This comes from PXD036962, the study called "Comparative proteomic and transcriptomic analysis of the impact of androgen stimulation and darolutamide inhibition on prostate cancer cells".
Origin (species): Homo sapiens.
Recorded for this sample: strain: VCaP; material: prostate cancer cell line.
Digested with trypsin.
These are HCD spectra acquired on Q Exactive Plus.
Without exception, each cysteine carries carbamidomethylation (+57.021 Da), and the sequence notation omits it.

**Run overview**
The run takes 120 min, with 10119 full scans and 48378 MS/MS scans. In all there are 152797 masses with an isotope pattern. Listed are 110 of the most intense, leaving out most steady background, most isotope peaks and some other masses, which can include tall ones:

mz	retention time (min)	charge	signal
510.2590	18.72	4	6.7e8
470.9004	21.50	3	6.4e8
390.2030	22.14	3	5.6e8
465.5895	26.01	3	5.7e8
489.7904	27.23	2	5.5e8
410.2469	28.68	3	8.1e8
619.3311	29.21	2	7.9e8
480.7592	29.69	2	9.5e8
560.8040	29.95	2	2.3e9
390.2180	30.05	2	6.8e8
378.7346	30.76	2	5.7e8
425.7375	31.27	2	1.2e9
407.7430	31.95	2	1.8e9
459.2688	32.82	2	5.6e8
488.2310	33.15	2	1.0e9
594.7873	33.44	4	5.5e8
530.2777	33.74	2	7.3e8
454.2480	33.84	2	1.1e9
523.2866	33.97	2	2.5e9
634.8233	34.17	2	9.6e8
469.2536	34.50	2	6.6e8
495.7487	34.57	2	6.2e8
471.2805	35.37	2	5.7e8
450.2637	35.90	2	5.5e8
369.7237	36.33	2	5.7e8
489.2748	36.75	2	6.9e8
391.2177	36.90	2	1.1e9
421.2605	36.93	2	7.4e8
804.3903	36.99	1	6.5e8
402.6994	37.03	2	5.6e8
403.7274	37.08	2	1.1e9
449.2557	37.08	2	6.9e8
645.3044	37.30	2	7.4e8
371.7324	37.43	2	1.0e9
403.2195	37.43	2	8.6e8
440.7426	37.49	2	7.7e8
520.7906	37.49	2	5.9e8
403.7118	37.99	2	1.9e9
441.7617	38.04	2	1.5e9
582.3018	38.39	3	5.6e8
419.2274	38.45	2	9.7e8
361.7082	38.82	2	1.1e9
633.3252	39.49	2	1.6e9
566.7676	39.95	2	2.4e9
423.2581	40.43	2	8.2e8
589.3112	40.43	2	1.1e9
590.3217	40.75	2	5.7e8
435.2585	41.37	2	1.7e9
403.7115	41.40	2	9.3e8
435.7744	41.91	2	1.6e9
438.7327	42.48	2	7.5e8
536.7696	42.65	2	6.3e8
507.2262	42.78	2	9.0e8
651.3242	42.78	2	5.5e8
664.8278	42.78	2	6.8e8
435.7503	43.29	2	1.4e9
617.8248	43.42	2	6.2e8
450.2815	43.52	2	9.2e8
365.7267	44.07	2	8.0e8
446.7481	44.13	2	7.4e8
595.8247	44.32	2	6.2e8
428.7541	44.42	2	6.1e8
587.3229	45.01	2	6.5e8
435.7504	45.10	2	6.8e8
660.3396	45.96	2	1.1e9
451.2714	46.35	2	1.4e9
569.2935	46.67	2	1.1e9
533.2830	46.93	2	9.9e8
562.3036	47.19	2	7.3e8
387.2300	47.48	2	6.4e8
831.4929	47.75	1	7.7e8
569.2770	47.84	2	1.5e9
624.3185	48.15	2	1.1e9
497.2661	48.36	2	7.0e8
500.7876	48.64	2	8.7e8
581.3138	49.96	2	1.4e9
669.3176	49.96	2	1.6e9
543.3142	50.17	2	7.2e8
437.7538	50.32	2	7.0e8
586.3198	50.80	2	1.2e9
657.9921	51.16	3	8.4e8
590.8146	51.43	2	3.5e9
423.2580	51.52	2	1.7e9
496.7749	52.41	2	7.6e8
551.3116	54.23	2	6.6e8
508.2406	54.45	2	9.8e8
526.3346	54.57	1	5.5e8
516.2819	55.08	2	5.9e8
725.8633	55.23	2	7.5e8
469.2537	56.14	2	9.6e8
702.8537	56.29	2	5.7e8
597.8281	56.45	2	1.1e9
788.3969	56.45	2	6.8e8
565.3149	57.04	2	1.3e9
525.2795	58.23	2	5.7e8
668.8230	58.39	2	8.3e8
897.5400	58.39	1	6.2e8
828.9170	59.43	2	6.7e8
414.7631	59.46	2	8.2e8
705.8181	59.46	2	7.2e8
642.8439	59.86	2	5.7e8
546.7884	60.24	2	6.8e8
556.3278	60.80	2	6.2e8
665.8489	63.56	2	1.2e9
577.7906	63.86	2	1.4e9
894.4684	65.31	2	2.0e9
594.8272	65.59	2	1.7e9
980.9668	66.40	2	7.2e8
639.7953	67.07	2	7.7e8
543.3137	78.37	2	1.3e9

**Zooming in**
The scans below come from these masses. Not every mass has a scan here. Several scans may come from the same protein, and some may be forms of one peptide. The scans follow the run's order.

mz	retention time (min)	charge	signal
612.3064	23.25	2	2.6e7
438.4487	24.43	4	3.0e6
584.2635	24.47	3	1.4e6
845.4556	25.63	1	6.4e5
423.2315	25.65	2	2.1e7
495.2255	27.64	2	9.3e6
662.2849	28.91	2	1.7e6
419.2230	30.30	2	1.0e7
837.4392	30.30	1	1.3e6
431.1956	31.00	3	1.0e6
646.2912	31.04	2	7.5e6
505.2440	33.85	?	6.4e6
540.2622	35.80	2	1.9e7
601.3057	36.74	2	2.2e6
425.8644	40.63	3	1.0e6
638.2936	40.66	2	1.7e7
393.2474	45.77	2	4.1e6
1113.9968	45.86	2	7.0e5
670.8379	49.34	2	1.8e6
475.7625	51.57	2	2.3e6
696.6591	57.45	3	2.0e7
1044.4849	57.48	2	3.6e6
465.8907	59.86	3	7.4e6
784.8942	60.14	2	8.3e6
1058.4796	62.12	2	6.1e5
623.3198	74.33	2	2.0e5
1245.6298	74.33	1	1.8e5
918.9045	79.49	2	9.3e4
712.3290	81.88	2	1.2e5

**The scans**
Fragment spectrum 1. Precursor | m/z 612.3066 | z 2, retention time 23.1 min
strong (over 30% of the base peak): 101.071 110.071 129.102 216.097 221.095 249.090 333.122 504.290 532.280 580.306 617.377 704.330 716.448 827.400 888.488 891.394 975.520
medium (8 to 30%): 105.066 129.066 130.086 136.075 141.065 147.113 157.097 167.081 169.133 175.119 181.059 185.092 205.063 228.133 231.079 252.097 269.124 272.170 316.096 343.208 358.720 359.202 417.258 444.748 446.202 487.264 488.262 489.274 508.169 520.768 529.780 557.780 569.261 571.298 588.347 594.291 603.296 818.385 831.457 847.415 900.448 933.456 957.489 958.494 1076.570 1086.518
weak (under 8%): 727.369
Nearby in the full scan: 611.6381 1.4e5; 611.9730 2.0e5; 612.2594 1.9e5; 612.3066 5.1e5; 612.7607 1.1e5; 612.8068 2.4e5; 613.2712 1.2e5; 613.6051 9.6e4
Fragment assignments:
147.113	y1
417.258	y3
504.290	y4
617.377	y5
716.448	y6
358.720	y6++
831.457	y7
888.488	y8
444.748	y8++
975.520	y9
488.262	y9++
1076.570	y10
249.090	b2
508.169	b5
129.102	y1-H2O
130.086	y1-NH3
487.264	y4-NH3
958.494	y9-NH3
529.780	y10-H2O++
185.092	b2-CH4SO
231.079	b2-H2O
221.095	a2
580.306	parent-CH4SO++
603.296	parent-H2O++
Call: M[Oxidation]TSGDVLSNRK - very strong
From: Golgi-resident adenosine 3',5'-bisphosphate 3'-phosphatase (BPNT2, Q9NX62)
Likely interfering peptide: SQLGAHHTTPVGDGAAGTR, charge 3, m/z 611.64; its peaks: y1 175.119, b2 216.097, y6 532.280, y8 704.330, y10 900.448, b9 933.456

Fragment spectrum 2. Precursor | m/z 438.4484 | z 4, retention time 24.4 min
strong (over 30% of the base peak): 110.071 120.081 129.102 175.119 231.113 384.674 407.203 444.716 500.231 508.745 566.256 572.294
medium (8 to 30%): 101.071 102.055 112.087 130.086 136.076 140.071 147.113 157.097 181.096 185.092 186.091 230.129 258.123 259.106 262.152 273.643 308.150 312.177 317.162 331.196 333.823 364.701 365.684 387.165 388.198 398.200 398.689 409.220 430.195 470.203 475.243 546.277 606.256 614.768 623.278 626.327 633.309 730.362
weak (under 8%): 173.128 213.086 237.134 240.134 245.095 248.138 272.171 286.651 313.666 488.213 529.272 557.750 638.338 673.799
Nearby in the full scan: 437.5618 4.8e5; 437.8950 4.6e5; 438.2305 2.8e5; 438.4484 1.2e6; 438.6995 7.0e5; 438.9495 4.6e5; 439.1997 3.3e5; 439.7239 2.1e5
Fragment assignments:
175.119	y1
312.177	y2
475.243	y3
572.294	y4
286.651	y4++
364.701	y5++
444.716	y6++
508.745	y7++
566.256	y8++
623.278	y9++
673.799	y10++
500.231	y7-NH3++
557.750	y8-NH3++
614.768	y9-NH3++
258.123	b2-H2O
259.106	b2-NH3
387.165	b3-H2O
488.213	b4-H2O
101.071	a1
248.138	a2
102.055	imm(E)
110.071	imm(H)
112.087	imm(R-NH3)
120.081	imm(F)
136.076	imm(Y)
Call: QFETNDQCRPYHR - very strong
From: Sulfate transporter (SLC26A2, P50443)

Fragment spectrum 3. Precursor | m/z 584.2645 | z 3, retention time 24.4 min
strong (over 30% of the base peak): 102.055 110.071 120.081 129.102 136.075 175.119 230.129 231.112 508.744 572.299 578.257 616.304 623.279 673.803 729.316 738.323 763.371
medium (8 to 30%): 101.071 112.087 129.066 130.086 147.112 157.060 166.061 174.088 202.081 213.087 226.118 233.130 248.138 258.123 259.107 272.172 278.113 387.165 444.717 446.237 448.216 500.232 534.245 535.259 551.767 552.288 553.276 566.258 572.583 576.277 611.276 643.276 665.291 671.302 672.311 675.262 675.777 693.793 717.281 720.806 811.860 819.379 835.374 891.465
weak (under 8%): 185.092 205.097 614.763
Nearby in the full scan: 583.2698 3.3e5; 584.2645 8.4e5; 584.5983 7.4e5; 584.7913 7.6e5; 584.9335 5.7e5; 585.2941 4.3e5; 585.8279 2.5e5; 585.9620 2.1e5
The same neutral mass as scan 2, at another charge and at about the same time. Shared peaks include that scan's y1, y4, y6++, y7++, y8++, y9++ and y10++.
Fragment assignments:
175.119	y1
572.299	y4
444.717	y6++
508.744	y7++
566.258	y8++
623.279	y9++
673.803	y10++
738.323	y11++
811.860	y12++
500.232	y7-NH3++
614.763	y9-NH3++
665.291	y10-NH3++
729.316	y11-H2O++
258.123	b2-H2O
259.107	b2-NH3
387.165	b3-H2O
717.281	b6-H2O
101.071	a1
248.138	a2
578.257	parent-H2O+++
102.055	imm(E)
110.071	imm(H)
112.087	imm(R-NH3)
120.081	imm(F)
136.075	imm(Y)
Call: QFETNDQCRPYHR - very strong
From: Sulfate transporter (SLC26A2, P50443)

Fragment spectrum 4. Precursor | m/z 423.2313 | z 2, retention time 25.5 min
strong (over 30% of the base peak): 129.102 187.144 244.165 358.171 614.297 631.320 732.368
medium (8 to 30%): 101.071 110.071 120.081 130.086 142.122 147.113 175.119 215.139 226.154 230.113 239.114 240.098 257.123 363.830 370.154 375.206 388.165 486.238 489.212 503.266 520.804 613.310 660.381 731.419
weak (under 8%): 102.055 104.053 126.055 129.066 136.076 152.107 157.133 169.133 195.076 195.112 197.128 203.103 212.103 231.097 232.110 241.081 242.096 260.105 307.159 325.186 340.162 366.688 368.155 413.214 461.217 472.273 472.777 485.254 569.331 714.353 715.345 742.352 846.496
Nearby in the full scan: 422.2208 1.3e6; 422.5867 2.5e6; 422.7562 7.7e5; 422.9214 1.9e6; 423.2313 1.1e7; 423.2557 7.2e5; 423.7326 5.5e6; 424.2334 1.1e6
Fragment assignments:
147.113	y1
244.165	y2
375.206	y3
503.266	y4
631.320	y5
732.368	y6
366.688	y6++
215.139	b2
129.102	y1-H2O
130.086	y1-NH3
226.154	y2-H2O
485.254	y4-H2O
486.238	y4-NH3
614.297	y5-NH3
714.353	y6-H2O
715.345	y6-NH3
358.171	y6-NH3++
197.128	b2-H2O
325.186	b3-H2O
187.144	a2
212.103	internal TQ-H2O
230.113	internal TQ
232.110	internal QM-CO
257.123	internal QQ
260.105	internal QM
388.165	internal QQM
489.212	internal TQQM
101.071	imm(Q)
104.053	imm(M)
Call: ITQQMPK - very strong
From: Vigilin (HDLBP, Q00341)

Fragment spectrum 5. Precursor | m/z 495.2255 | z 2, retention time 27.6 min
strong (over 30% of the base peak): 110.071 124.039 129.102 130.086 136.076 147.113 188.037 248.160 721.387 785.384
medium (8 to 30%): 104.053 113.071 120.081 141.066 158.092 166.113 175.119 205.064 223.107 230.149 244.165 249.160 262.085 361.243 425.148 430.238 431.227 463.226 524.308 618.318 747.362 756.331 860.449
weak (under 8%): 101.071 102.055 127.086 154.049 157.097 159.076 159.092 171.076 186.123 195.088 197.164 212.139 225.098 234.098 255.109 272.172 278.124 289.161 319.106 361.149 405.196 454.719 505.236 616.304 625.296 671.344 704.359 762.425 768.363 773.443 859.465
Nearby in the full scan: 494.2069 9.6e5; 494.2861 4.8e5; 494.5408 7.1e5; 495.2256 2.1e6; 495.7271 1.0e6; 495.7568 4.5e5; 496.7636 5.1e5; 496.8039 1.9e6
Fragment assignments:
147.113	y1
248.160	y2
361.243	y3
524.308	y4
671.344	y5
785.384	y6
205.064	b2
319.106	b3
129.102	y1-H2O
130.086	y1-NH3
230.149	y2-H2O
721.387	y6-CH4SO
768.363	y6-NH3
141.066	b2-CH4SO
255.109	b3-CH4SO
463.226	parent-CH4SO++
425.148	internal NM[Oxidation]Y
104.053	imm(M)
136.076	imm(Y)
Call: GM[Oxidation]NM[Oxidation]YLTK - very strong
From: Puromycin-sensitive aminopeptidase (NPEPPS, P55786) (or a close relative)
Likely interfering peptide: KLELSENR, charge 2, m/z 494.78; its peaks: y1 175.119, y2 289.161, y4 505.236, y5 618.318, y6 747.362, y7 860.449

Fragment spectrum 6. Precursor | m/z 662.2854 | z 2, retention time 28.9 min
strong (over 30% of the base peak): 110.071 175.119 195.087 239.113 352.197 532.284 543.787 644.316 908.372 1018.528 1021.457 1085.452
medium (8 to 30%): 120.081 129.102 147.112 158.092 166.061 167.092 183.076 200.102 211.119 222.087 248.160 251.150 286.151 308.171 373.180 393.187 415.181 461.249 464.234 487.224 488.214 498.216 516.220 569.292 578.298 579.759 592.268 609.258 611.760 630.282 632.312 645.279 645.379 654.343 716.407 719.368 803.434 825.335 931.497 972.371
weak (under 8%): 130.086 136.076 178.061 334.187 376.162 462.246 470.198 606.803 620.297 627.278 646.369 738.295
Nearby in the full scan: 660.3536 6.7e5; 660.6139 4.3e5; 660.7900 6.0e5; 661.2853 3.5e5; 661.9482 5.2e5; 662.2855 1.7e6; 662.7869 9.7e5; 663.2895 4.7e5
Fragment assignments:
175.119	y1
393.187	y2
609.258	y4
825.335	y6
972.371	y7
1085.452	y8
611.760	y9++
239.113	b2
352.197	b3
158.092	y1-NH3
376.162	y2-NH3
908.372	y7-CH4SO
1021.457	y8-CH4SO
579.759	y9-CH4SO++
334.187	b3-H2O
211.119	a2
630.282	parent-CH4SO++
110.071	imm(H)
Call: THLM[Oxidation]SESEW[Dioxidation]R - strong
From: Cyclin-dependent kinases regulatory subunit 1 (CKS1B, P61024)

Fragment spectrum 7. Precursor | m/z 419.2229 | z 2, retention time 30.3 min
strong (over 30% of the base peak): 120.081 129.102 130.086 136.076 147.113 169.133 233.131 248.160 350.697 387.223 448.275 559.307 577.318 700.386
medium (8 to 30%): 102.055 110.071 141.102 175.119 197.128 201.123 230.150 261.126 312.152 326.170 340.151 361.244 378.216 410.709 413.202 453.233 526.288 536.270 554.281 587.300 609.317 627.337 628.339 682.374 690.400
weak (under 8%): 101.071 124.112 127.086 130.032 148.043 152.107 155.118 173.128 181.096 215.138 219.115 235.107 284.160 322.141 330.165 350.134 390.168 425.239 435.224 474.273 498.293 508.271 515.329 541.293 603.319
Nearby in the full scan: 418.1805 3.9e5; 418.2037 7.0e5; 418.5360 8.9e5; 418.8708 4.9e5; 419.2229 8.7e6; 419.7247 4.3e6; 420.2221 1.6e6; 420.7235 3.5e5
Fragment assignments:
147.113	y1
248.160	y2
361.244	y3
448.275	y4
577.318	y5
690.400	y6
261.126	b2
390.168	b3
129.102	y1-H2O
130.086	y1-NH3
230.150	y2-H2O
559.307	y5-H2O
197.128	b2-CH4SO
326.170	b3-CH4SO
413.202	b4-CH4SO
526.288	b5-CH4SO
627.337	b6-CH4SO
233.131	a2
387.223	parent-CH4SO++
410.709	parent-NH3++
312.152	internal IES-H2O
330.165	internal IES
102.055	imm(E)
Call: M[Oxidation]IESLTK - very strong
From: RuvB-like 2 (RUVBL2, Q9Y230)

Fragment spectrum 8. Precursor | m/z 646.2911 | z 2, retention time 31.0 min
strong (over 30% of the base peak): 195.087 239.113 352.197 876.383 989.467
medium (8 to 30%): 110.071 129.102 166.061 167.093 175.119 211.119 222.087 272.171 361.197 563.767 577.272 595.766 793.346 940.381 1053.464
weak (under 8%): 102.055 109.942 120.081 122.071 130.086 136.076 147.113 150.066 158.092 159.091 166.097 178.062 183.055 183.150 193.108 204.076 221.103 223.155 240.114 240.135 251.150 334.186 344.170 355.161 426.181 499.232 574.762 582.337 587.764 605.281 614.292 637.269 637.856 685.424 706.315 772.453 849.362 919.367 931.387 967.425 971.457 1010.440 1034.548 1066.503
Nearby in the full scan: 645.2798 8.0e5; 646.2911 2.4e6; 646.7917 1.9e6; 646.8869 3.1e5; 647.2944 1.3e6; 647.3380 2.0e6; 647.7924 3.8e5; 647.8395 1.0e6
Against scan 6, the neutral mass is about 31.99 Da lighter. The peaks in common include scan 6's b2, b3 and y1. Moved by the same mass: that scan's y2 to 361.197, y4 to 577.272, y6 to 793.346, y7 to 940.381, y8 to 1053.464.
Fragment assignments:
175.119	y1
361.197	y2
577.272	y4
706.315	y5
793.346	y6
940.381	y7
1053.464	y8
595.766	y9++
239.113	b2
352.197	b3
499.232	b4
931.387	b8
158.092	y1-NH3
344.170	y2-NH3
876.383	y7-CH4SO
989.467	y8-CH4SO
563.767	y9-CH4SO++
221.103	b2-H2O
334.186	b3-H2O
211.119	a2
614.292	parent-CH4SO++
223.155	internal HL-CO
251.150	internal HL
102.055	imm(E)
110.071	imm(H)
159.091	imm(W)
Call: THLM[Oxidation]SESEWR - very strong
From: Cyclin-dependent kinases regulatory subunit 1 (CKS1B, P61024)

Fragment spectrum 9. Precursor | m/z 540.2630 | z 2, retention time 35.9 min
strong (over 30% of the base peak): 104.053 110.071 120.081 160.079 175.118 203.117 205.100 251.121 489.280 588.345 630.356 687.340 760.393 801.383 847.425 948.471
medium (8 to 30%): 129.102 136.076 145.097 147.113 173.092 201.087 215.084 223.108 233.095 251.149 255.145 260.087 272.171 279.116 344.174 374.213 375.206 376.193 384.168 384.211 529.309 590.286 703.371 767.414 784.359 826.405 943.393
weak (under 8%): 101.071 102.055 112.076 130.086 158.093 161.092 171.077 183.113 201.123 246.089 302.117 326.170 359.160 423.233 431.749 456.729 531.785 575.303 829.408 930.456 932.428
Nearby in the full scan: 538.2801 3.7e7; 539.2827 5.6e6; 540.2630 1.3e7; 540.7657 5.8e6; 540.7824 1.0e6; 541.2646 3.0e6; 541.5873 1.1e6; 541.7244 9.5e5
Fragment assignments:
175.118	y1
376.193	y3
489.280	y4
588.345	y5
703.371	y6
760.393	y7
847.425	y8
948.471	y9
233.095	b2
158.093	y1-NH3
829.408	y8-H2O
930.456	y9-H2O
215.084	b2-H2O
302.117	b3-H2O
205.100	a2
260.087	internal SGD
104.053	imm(M)
Call: MTSGDVLSNR - very strong
From: Golgi-resident adenosine 3',5'-bisphosphate 3'-phosphatase (BPNT2, Q9NX62)
Likely interfering peptide: FMNPTDQAR, charge 2, m/z 540.25; its peaks: b2 279.116, y3 374.213, y5 590.286, y6 687.340, y7 801.383, y8 932.428

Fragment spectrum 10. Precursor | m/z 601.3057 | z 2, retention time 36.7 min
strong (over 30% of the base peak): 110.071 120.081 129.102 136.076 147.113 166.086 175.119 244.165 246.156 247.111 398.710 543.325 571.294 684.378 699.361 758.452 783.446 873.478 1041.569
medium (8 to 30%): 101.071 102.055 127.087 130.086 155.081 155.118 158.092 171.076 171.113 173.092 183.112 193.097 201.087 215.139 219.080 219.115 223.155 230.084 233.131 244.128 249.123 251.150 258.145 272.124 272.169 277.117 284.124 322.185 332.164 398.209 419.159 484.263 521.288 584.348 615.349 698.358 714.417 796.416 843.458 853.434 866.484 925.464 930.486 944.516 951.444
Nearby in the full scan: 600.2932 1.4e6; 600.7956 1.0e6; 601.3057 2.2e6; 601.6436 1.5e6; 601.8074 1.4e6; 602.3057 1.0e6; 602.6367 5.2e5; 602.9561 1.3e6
Fragment assignments:
175.119	y1
484.263	y4
571.294	y5
684.378	y6
783.446	y7
930.486	y8
272.124	b3
419.159	b4
158.092	y1-NH3
866.484	y8-CH4SO
244.128	a3
110.071	imm(H)
Call: DGVM[Oxidation]VLSATHR - very strong
From: 5'-AMP-activated protein kinase subunit beta-1 (PRKAB1, Q9Y478)

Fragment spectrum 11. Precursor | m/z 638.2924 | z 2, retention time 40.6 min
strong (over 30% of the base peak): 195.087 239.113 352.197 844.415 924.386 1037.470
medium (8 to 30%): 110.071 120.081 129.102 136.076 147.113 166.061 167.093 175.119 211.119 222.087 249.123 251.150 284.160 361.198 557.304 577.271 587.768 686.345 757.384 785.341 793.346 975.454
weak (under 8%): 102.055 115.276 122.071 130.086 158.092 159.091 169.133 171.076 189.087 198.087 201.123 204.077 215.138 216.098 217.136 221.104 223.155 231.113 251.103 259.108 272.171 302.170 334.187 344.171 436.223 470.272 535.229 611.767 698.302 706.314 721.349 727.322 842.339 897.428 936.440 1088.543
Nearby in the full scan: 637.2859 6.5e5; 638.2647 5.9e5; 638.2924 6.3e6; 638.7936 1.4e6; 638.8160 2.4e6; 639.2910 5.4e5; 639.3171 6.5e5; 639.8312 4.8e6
Relative to scan 8, the neutral mass is about 16.00 Da lighter. The peaks in common include scan 8's b2, b3, y1, y2, y4, y5 and y6. Shifted by that mass, divided by the ion's charge: that scan's y7 to 924.386, y8 to 1037.470, y9++ to 587.768.
Fragment assignments:
175.119	y1
361.198	y2
577.271	y4
706.314	y5
793.346	y6
924.386	y7
1037.470	y8
587.768	y9++
239.113	b2
352.197	b3
158.092	y1-NH3
344.171	y2-NH3
221.104	b2-H2O
334.187	b3-H2O
211.119	a2
223.155	internal HL-CO
251.150	internal HL
102.055	imm(E)
110.071	imm(H)
159.091	imm(W)
Call: THLMSESEWR - very strong
From: Cyclin-dependent kinases regulatory subunit 1 (CKS1B, P61024)

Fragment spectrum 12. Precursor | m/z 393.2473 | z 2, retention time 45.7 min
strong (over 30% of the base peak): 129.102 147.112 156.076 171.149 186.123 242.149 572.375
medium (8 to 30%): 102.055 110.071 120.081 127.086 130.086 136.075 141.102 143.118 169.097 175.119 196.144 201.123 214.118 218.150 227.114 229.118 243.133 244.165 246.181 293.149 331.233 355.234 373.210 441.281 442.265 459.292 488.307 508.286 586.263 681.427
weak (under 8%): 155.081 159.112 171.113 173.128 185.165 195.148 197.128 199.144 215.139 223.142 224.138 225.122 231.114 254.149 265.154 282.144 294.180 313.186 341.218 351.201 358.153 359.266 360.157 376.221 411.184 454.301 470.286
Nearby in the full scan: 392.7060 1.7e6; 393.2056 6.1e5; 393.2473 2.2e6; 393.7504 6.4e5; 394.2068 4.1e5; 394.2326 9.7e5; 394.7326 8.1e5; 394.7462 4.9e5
Fragment assignments:
147.112	y1
218.150	y2
331.233	y3
459.292	y4
572.375	y5
214.118	b2
129.102	y1-H2O
130.086	y1-NH3
201.123	y2-NH3
441.281	y4-H2O
442.265	y4-NH3
186.123	a2
313.186	internal QLA
341.218	internal VLQ
355.234	internal LQL
454.301	internal VLQL
Call: NVLQLAK - very strong
From: Ganglioside-induced differentiation-associated protein 2 (GDAP2, Q9NXN4)

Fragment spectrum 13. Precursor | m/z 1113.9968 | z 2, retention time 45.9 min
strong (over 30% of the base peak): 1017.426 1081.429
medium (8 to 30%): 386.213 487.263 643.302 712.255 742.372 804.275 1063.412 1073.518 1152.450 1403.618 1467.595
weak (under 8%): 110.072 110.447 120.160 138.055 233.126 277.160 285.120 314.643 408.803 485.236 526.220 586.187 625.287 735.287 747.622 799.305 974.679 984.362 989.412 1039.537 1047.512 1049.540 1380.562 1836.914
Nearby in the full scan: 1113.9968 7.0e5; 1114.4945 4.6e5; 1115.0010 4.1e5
Fragment assignments:
712.255	y6
799.305	y7
984.362	y9
1081.429	y10
1152.450	y11
1380.562	y13
1467.595	y14
735.287	y7-CH4SO
1017.426	y10-CH4SO
1063.412	y10-H2O
485.236	b6-H2O
643.302	b8-H2O
742.372	b9-H2O
Call: VSGSATGTVSDLAPGQSGMDDM[Oxidation]K - weak; else VSGSATGTVSDLAPGQSGM[Oxidation]DDMK - very weak
The site of the modification is ambiguous.
From: Pre-mRNA-splicing factor SYF1 (XAB2, Q9HCS7)

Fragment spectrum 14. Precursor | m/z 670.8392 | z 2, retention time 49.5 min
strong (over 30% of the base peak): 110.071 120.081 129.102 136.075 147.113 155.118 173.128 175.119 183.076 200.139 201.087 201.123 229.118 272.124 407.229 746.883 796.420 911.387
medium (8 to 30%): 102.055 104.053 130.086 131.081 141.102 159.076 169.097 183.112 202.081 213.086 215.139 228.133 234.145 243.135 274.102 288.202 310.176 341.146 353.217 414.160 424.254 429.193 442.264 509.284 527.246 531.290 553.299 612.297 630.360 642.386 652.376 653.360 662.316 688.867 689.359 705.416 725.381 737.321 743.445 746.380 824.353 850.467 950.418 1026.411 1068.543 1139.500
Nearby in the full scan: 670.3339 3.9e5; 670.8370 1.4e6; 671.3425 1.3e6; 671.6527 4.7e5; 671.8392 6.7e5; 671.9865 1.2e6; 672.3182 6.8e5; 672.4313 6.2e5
Fragment assignments:
147.113	y1
234.145	y2
612.297	y6
725.381	y7
796.420	y8
129.102	y1-H2O
130.086	y1-NH3
213.086	b2-H2O
414.160	b4-H2O
527.246	b5-H2O
102.055	a1
120.081	imm(F)
Call: ETSNIALGSSFSK - strong
From: Zinc finger CCCH domain-containing protein 6 (ZC3H6, P61129)

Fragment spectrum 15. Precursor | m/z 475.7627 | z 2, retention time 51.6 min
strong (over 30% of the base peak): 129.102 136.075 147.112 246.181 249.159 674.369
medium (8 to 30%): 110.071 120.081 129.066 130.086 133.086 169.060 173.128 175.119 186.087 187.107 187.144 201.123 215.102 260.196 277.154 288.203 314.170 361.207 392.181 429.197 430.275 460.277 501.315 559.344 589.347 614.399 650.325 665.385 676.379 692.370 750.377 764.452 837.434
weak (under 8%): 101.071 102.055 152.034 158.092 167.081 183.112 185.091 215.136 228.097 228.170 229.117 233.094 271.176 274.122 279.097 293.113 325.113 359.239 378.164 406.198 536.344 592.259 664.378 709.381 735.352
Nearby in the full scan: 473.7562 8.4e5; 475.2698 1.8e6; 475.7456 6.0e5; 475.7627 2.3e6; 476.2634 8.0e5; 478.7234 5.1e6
Fragment assignments:
147.112	y1
246.181	y2
361.207	y3
460.277	y4
559.344	y5
674.369	y6
837.434	y7
277.154	b2
392.181	b3
129.102	y1-H2O
130.086	y1-NH3
228.170	y2-H2O
249.159	a2
314.170	internal DVV
378.164	internal YDV
429.197	internal DVVD
136.075	imm(Y)
Call: LYDVVDVK - very strong
From: Ganglioside-induced differentiation-associated protein 2 (GDAP2, Q9NXN4)

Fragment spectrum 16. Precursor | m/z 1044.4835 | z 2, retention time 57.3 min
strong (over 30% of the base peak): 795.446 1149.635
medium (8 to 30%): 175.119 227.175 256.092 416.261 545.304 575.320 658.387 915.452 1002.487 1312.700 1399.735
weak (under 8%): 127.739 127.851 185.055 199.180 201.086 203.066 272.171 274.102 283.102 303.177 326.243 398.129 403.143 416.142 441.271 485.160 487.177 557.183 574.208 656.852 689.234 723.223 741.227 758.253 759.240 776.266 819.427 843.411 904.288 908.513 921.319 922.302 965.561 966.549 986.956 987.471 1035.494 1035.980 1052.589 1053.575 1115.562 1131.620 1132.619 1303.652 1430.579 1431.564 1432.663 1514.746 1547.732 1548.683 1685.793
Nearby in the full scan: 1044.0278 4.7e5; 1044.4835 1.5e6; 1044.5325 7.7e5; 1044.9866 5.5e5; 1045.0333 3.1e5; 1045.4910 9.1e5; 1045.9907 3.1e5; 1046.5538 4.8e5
Fragment assignments:
175.119	y1
303.177	y2
416.261	y3
545.304	y4
658.387	y5
795.446	y6
1052.589	y9
1149.635	y10
575.320	y10++
1312.700	y11
656.852	y11++
1399.735	y12
1514.746	y13
843.411	y15++
203.066	b2
274.102	b3
403.143	b4
574.208	b6
689.234	b7
776.266	b8
1430.579	b14
1131.620	y10-H2O
1132.619	y10-NH3
185.055	b2-H2O
256.092	b3-H2O
557.183	b6-NH3
758.253	b8-H2O
759.240	b8-NH3
921.319	b9-H2O
922.302	b9-NH3
201.086	internal AE
416.142	internal EGND
Call: DSAEGNDSYPSGIHLELQR - very strong
From: Sulfate transporter (SLC26A2, P50443)

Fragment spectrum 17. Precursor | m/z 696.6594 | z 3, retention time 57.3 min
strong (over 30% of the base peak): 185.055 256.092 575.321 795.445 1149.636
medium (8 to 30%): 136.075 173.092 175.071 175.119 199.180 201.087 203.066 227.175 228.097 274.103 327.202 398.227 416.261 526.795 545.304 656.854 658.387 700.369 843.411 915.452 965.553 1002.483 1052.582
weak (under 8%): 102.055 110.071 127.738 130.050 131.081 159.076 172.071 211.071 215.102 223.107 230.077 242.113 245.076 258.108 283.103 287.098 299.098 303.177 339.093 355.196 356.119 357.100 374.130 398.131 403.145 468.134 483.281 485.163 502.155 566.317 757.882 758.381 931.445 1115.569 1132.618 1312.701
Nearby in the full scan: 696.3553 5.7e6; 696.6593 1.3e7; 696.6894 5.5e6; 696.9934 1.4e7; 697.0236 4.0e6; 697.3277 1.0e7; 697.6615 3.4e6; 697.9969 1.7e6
Same neutral mass as scan 16, at another charge and at about the same time. Shared peaks include scan 16's y5, y6, y9, y10, y10++, y11, y11++ and y15++.
Fragment assignments:
175.119	y1
303.177	y2
416.261	y3
545.304	y4
658.387	y5
795.445	y6
398.227	y6++
965.553	y8
483.281	y8++
1052.582	y9
526.795	y9++
1149.636	y10
575.321	y10++
1312.701	y11
656.854	y11++
700.369	y12++
757.882	y13++
843.411	y15++
203.066	b2
274.103	b3
403.145	b4
1132.618	y10-NH3
566.317	y10-H2O++
185.055	b2-H2O
256.092	b3-H2O
175.071	a2
131.081	internal SA-CO
159.076	internal SA
172.071	internal GN
173.092	internal AE-CO
201.087	internal AE
230.077	internal ND
242.113	internal PSG
258.108	internal AEG
287.098	internal GND
355.196	internal PSGI
374.130	internal GNDS
102.055	imm(E)
110.071	imm(H)
136.075	imm(Y)
758.381	y13++ M+1
Call: DSAEGNDSYPSGIHLELQR - very strong
From: Sulfate transporter (SLC26A2, P50443)

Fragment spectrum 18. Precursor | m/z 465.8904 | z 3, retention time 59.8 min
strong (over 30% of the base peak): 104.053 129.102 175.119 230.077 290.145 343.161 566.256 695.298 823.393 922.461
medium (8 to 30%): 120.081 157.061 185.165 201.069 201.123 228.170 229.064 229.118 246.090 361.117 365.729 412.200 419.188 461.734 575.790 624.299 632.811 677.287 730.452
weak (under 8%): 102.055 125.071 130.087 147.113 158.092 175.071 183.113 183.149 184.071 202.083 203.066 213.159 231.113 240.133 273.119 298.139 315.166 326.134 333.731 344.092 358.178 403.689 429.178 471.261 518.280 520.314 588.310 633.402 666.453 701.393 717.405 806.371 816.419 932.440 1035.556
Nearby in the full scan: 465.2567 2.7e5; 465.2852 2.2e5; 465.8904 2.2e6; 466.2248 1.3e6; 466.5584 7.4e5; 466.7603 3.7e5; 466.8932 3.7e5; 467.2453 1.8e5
Fragment assignments:
175.119	y1
290.145	y2
419.188	y3
566.256	y4
695.298	y5
823.393	y6
412.200	y6++
922.461	y7
461.734	y7++
518.280	y8++
575.790	y9++
632.811	y10++
246.090	b2
361.117	b3
158.092	y1-NH3
273.119	y2-NH3
677.287	y5-H2O
806.371	y6-NH3
403.689	y6-NH3++
624.299	y10-NH3++
229.064	b2-NH3
344.092	b3-NH3
185.165	internal IV-CO
201.123	internal DI-CO
202.083	internal ND-CO
213.159	internal IV
228.170	internal VK
229.118	internal DI
230.077	internal ND
343.161	internal NDI
102.055	imm(E)
104.053	imm(M)
120.081	imm(F)
Call: MNDIVKEFEDR - very strong
From: Arginine--tRNA ligase, cytoplasmic (RARS1, P54136)

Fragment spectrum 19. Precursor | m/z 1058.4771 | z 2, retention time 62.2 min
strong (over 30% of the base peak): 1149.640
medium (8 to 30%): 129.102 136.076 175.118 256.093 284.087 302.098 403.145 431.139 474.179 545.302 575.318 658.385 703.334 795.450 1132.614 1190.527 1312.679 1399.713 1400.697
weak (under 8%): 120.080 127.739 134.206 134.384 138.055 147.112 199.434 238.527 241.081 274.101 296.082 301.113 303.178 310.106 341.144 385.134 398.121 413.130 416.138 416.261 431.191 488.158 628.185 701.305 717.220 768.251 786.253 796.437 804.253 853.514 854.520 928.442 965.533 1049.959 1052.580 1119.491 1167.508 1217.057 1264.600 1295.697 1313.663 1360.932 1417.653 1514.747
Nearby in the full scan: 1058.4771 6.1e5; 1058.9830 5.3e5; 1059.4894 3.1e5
Against scan 17, the neutral mass is about 27.98 Da heavier. Recurring here: that scan's y4, y5, y6, y8, y9, y10, y10++ and y11. Shifted by that mass: that scan's b4 to 431.139.
Fragment assignments:
175.118	y1
303.178	y2
416.261	y3
545.302	y4
658.385	y5
795.450	y6
965.533	y8
1052.580	y9
1149.640	y10
575.318	y10++
1312.679	y11
1399.713	y12
1514.747	y13
302.098	b3
431.139	b4
488.158	b5
717.220	b7
804.253	b8
1132.614	y10-NH3
1295.697	y11-NH3
284.087	b3-H2O
413.130	b4-H2O
786.253	b8-H2O
274.101	a3
403.145	a4
1049.959	parent-NH3++
301.113	internal EGN
416.138	internal EGND
136.076	imm(Y)
Call: [Formyl]-DSAEGNDSYPSGIHLELQR - strong
From: Sulfate transporter (SLC26A2, P50443)

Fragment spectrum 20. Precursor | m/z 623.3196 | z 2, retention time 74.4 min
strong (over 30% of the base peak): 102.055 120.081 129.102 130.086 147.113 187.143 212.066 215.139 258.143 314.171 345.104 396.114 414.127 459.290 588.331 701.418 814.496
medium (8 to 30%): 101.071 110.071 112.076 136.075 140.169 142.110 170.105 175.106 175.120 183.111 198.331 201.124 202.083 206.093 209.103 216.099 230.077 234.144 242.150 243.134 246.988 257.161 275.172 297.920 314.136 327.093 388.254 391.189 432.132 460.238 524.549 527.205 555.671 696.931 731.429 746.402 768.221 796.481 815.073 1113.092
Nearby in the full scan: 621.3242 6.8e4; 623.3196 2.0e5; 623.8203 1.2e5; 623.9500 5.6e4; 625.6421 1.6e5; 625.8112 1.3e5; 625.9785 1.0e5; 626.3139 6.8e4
Fragment assignments:
147.113	y1
275.172	y2
388.254	y3
459.290	y4
588.331	y5
701.418	y6
814.496	y7
230.077	b2
345.104	b3
432.132	b4
129.102	y1-H2O
130.086	y1-NH3
257.161	y2-H2O
258.143	y2-NH3
796.481	y7-H2O
212.066	b2-H2O
327.093	b3-H2O
414.127	b4-H2O
527.205	b5-H2O
202.083	a2
183.111	internal SI-H2O
201.124	internal SI
215.139	internal LE-CO
242.150	internal IQ
243.134	internal LE
314.171	internal LEA
101.071	imm(Q)
102.055	imm(E)
Call: [Formyl]-NSDSILEAIQK - strong
From: NADH dehydrogenase [ubiquinone] flavoprotein 2, mitochondrial (NDUFV2, P19404)

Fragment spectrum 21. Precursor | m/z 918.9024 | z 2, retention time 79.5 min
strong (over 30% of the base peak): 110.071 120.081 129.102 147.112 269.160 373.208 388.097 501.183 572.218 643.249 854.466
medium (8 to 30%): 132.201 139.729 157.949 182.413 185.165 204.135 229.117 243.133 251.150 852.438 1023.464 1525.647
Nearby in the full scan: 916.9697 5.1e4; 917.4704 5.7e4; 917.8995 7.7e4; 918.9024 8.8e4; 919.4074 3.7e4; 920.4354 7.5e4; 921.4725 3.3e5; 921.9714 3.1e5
Fragment assignments: no ion series assigned
Call: not identified

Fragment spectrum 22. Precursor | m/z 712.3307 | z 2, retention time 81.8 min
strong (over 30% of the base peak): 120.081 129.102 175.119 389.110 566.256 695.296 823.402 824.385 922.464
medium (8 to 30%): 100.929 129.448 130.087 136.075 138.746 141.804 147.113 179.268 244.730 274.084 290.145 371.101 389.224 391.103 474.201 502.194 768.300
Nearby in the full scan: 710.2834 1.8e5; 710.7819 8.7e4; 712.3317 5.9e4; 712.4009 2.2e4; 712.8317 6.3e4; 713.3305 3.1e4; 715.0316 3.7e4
Against scan 18, the neutral mass is about 28.00 Da heavier. Shared peaks include scan 18's y1, y2, y4, y5 and y7. Shifted by that mass: that scan's b2 to 274.084, b3 to 389.110.
Fragment assignments:
175.119	y1
290.145	y2
566.256	y4
695.296	y5
922.464	y7
274.084	b2
389.110	b3
502.194	b4
371.101	b3-H2O
474.201	a4
120.081	imm(F)
Call: [Formyl]-MNDIVKEFEDR - strong
From: Arginine--tRNA ligase, cytoplasmic (RARS1, P54136)

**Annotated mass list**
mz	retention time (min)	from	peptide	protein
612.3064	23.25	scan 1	M[Oxidation]TSGDVLSNRK	BPNT2
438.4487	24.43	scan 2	QFETNDQCRPYHR	SLC26A2
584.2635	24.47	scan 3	QFETNDQCRPYHR	SLC26A2
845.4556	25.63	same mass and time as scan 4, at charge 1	ITQQMPK	HDLBP
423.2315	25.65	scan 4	ITQQMPK	HDLBP
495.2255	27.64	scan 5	GM[Oxidation]NM[Oxidation]YLTK	NPEPPS (or a close relative)
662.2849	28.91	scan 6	THLM[Oxidation]SESEW[Dioxidation]R	CKS1B
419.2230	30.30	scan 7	M[Oxidation]IESLTK	RUVBL2
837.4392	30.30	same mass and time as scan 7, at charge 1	M[Oxidation]IESLTK	RUVBL2
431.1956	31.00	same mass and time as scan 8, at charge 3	THLM[Oxidation]SESEWR	CKS1B
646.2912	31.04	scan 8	THLM[Oxidation]SESEWR	CKS1B
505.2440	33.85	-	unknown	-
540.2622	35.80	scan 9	MTSGDVLSNR	BPNT2
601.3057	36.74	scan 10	DGVM[Oxidation]VLSATHR	PRKAB1
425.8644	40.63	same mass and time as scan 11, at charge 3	THLMSESEWR	CKS1B
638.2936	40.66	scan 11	THLMSESEWR	CKS1B
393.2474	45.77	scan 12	NVLQLAK	GDAP2
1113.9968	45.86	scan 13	VSGSATGTVSDLAPGQSGMDDM[Oxidation]K (site uncertain)	XAB2
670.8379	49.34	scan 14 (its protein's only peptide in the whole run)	ETSNIALGSSFSK	ZC3H6 (rests on one peptide)
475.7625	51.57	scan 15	LYDVVDVK	GDAP2
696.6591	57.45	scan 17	DSAEGNDSYPSGIHLELQR	SLC26A2
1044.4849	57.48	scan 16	DSAEGNDSYPSGIHLELQR	SLC26A2
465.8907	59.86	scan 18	MNDIVKEFEDR	RARS1
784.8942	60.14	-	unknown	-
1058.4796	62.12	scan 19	[Formyl]-DSAEGNDSYPSGIHLELQR	SLC26A2
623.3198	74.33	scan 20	[Formyl]-NSDSILEAIQK	NDUFV2
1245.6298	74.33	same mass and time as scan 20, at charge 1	[Formyl]-NSDSILEAIQK	NDUFV2
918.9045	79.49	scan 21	unknown	-
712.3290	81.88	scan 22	[Formyl]-MNDIVKEFEDR	RARS1

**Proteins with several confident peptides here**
- Scans 1 and 9: 2 peptides of Golgi-resident adenosine 3',5'-bisphosphate 3'-phosphatase (BPNT2, Q9NX62). These scans cover residues 106-116 of its 359 residues.
- Scans 2, 3, 16, 17 and 19: 2 peptides of Sulfate transporter (SLC26A2, P50443). These scans cover residues 15-33 and 41-53 of its 739 residues.
- Scans 12 and 15: 2 peptides of Ganglioside-induced differentiation-associated protein 2 (GDAP2, Q9NXN4). These scans cover residues 151-157 and 409-416 of its 497 residues.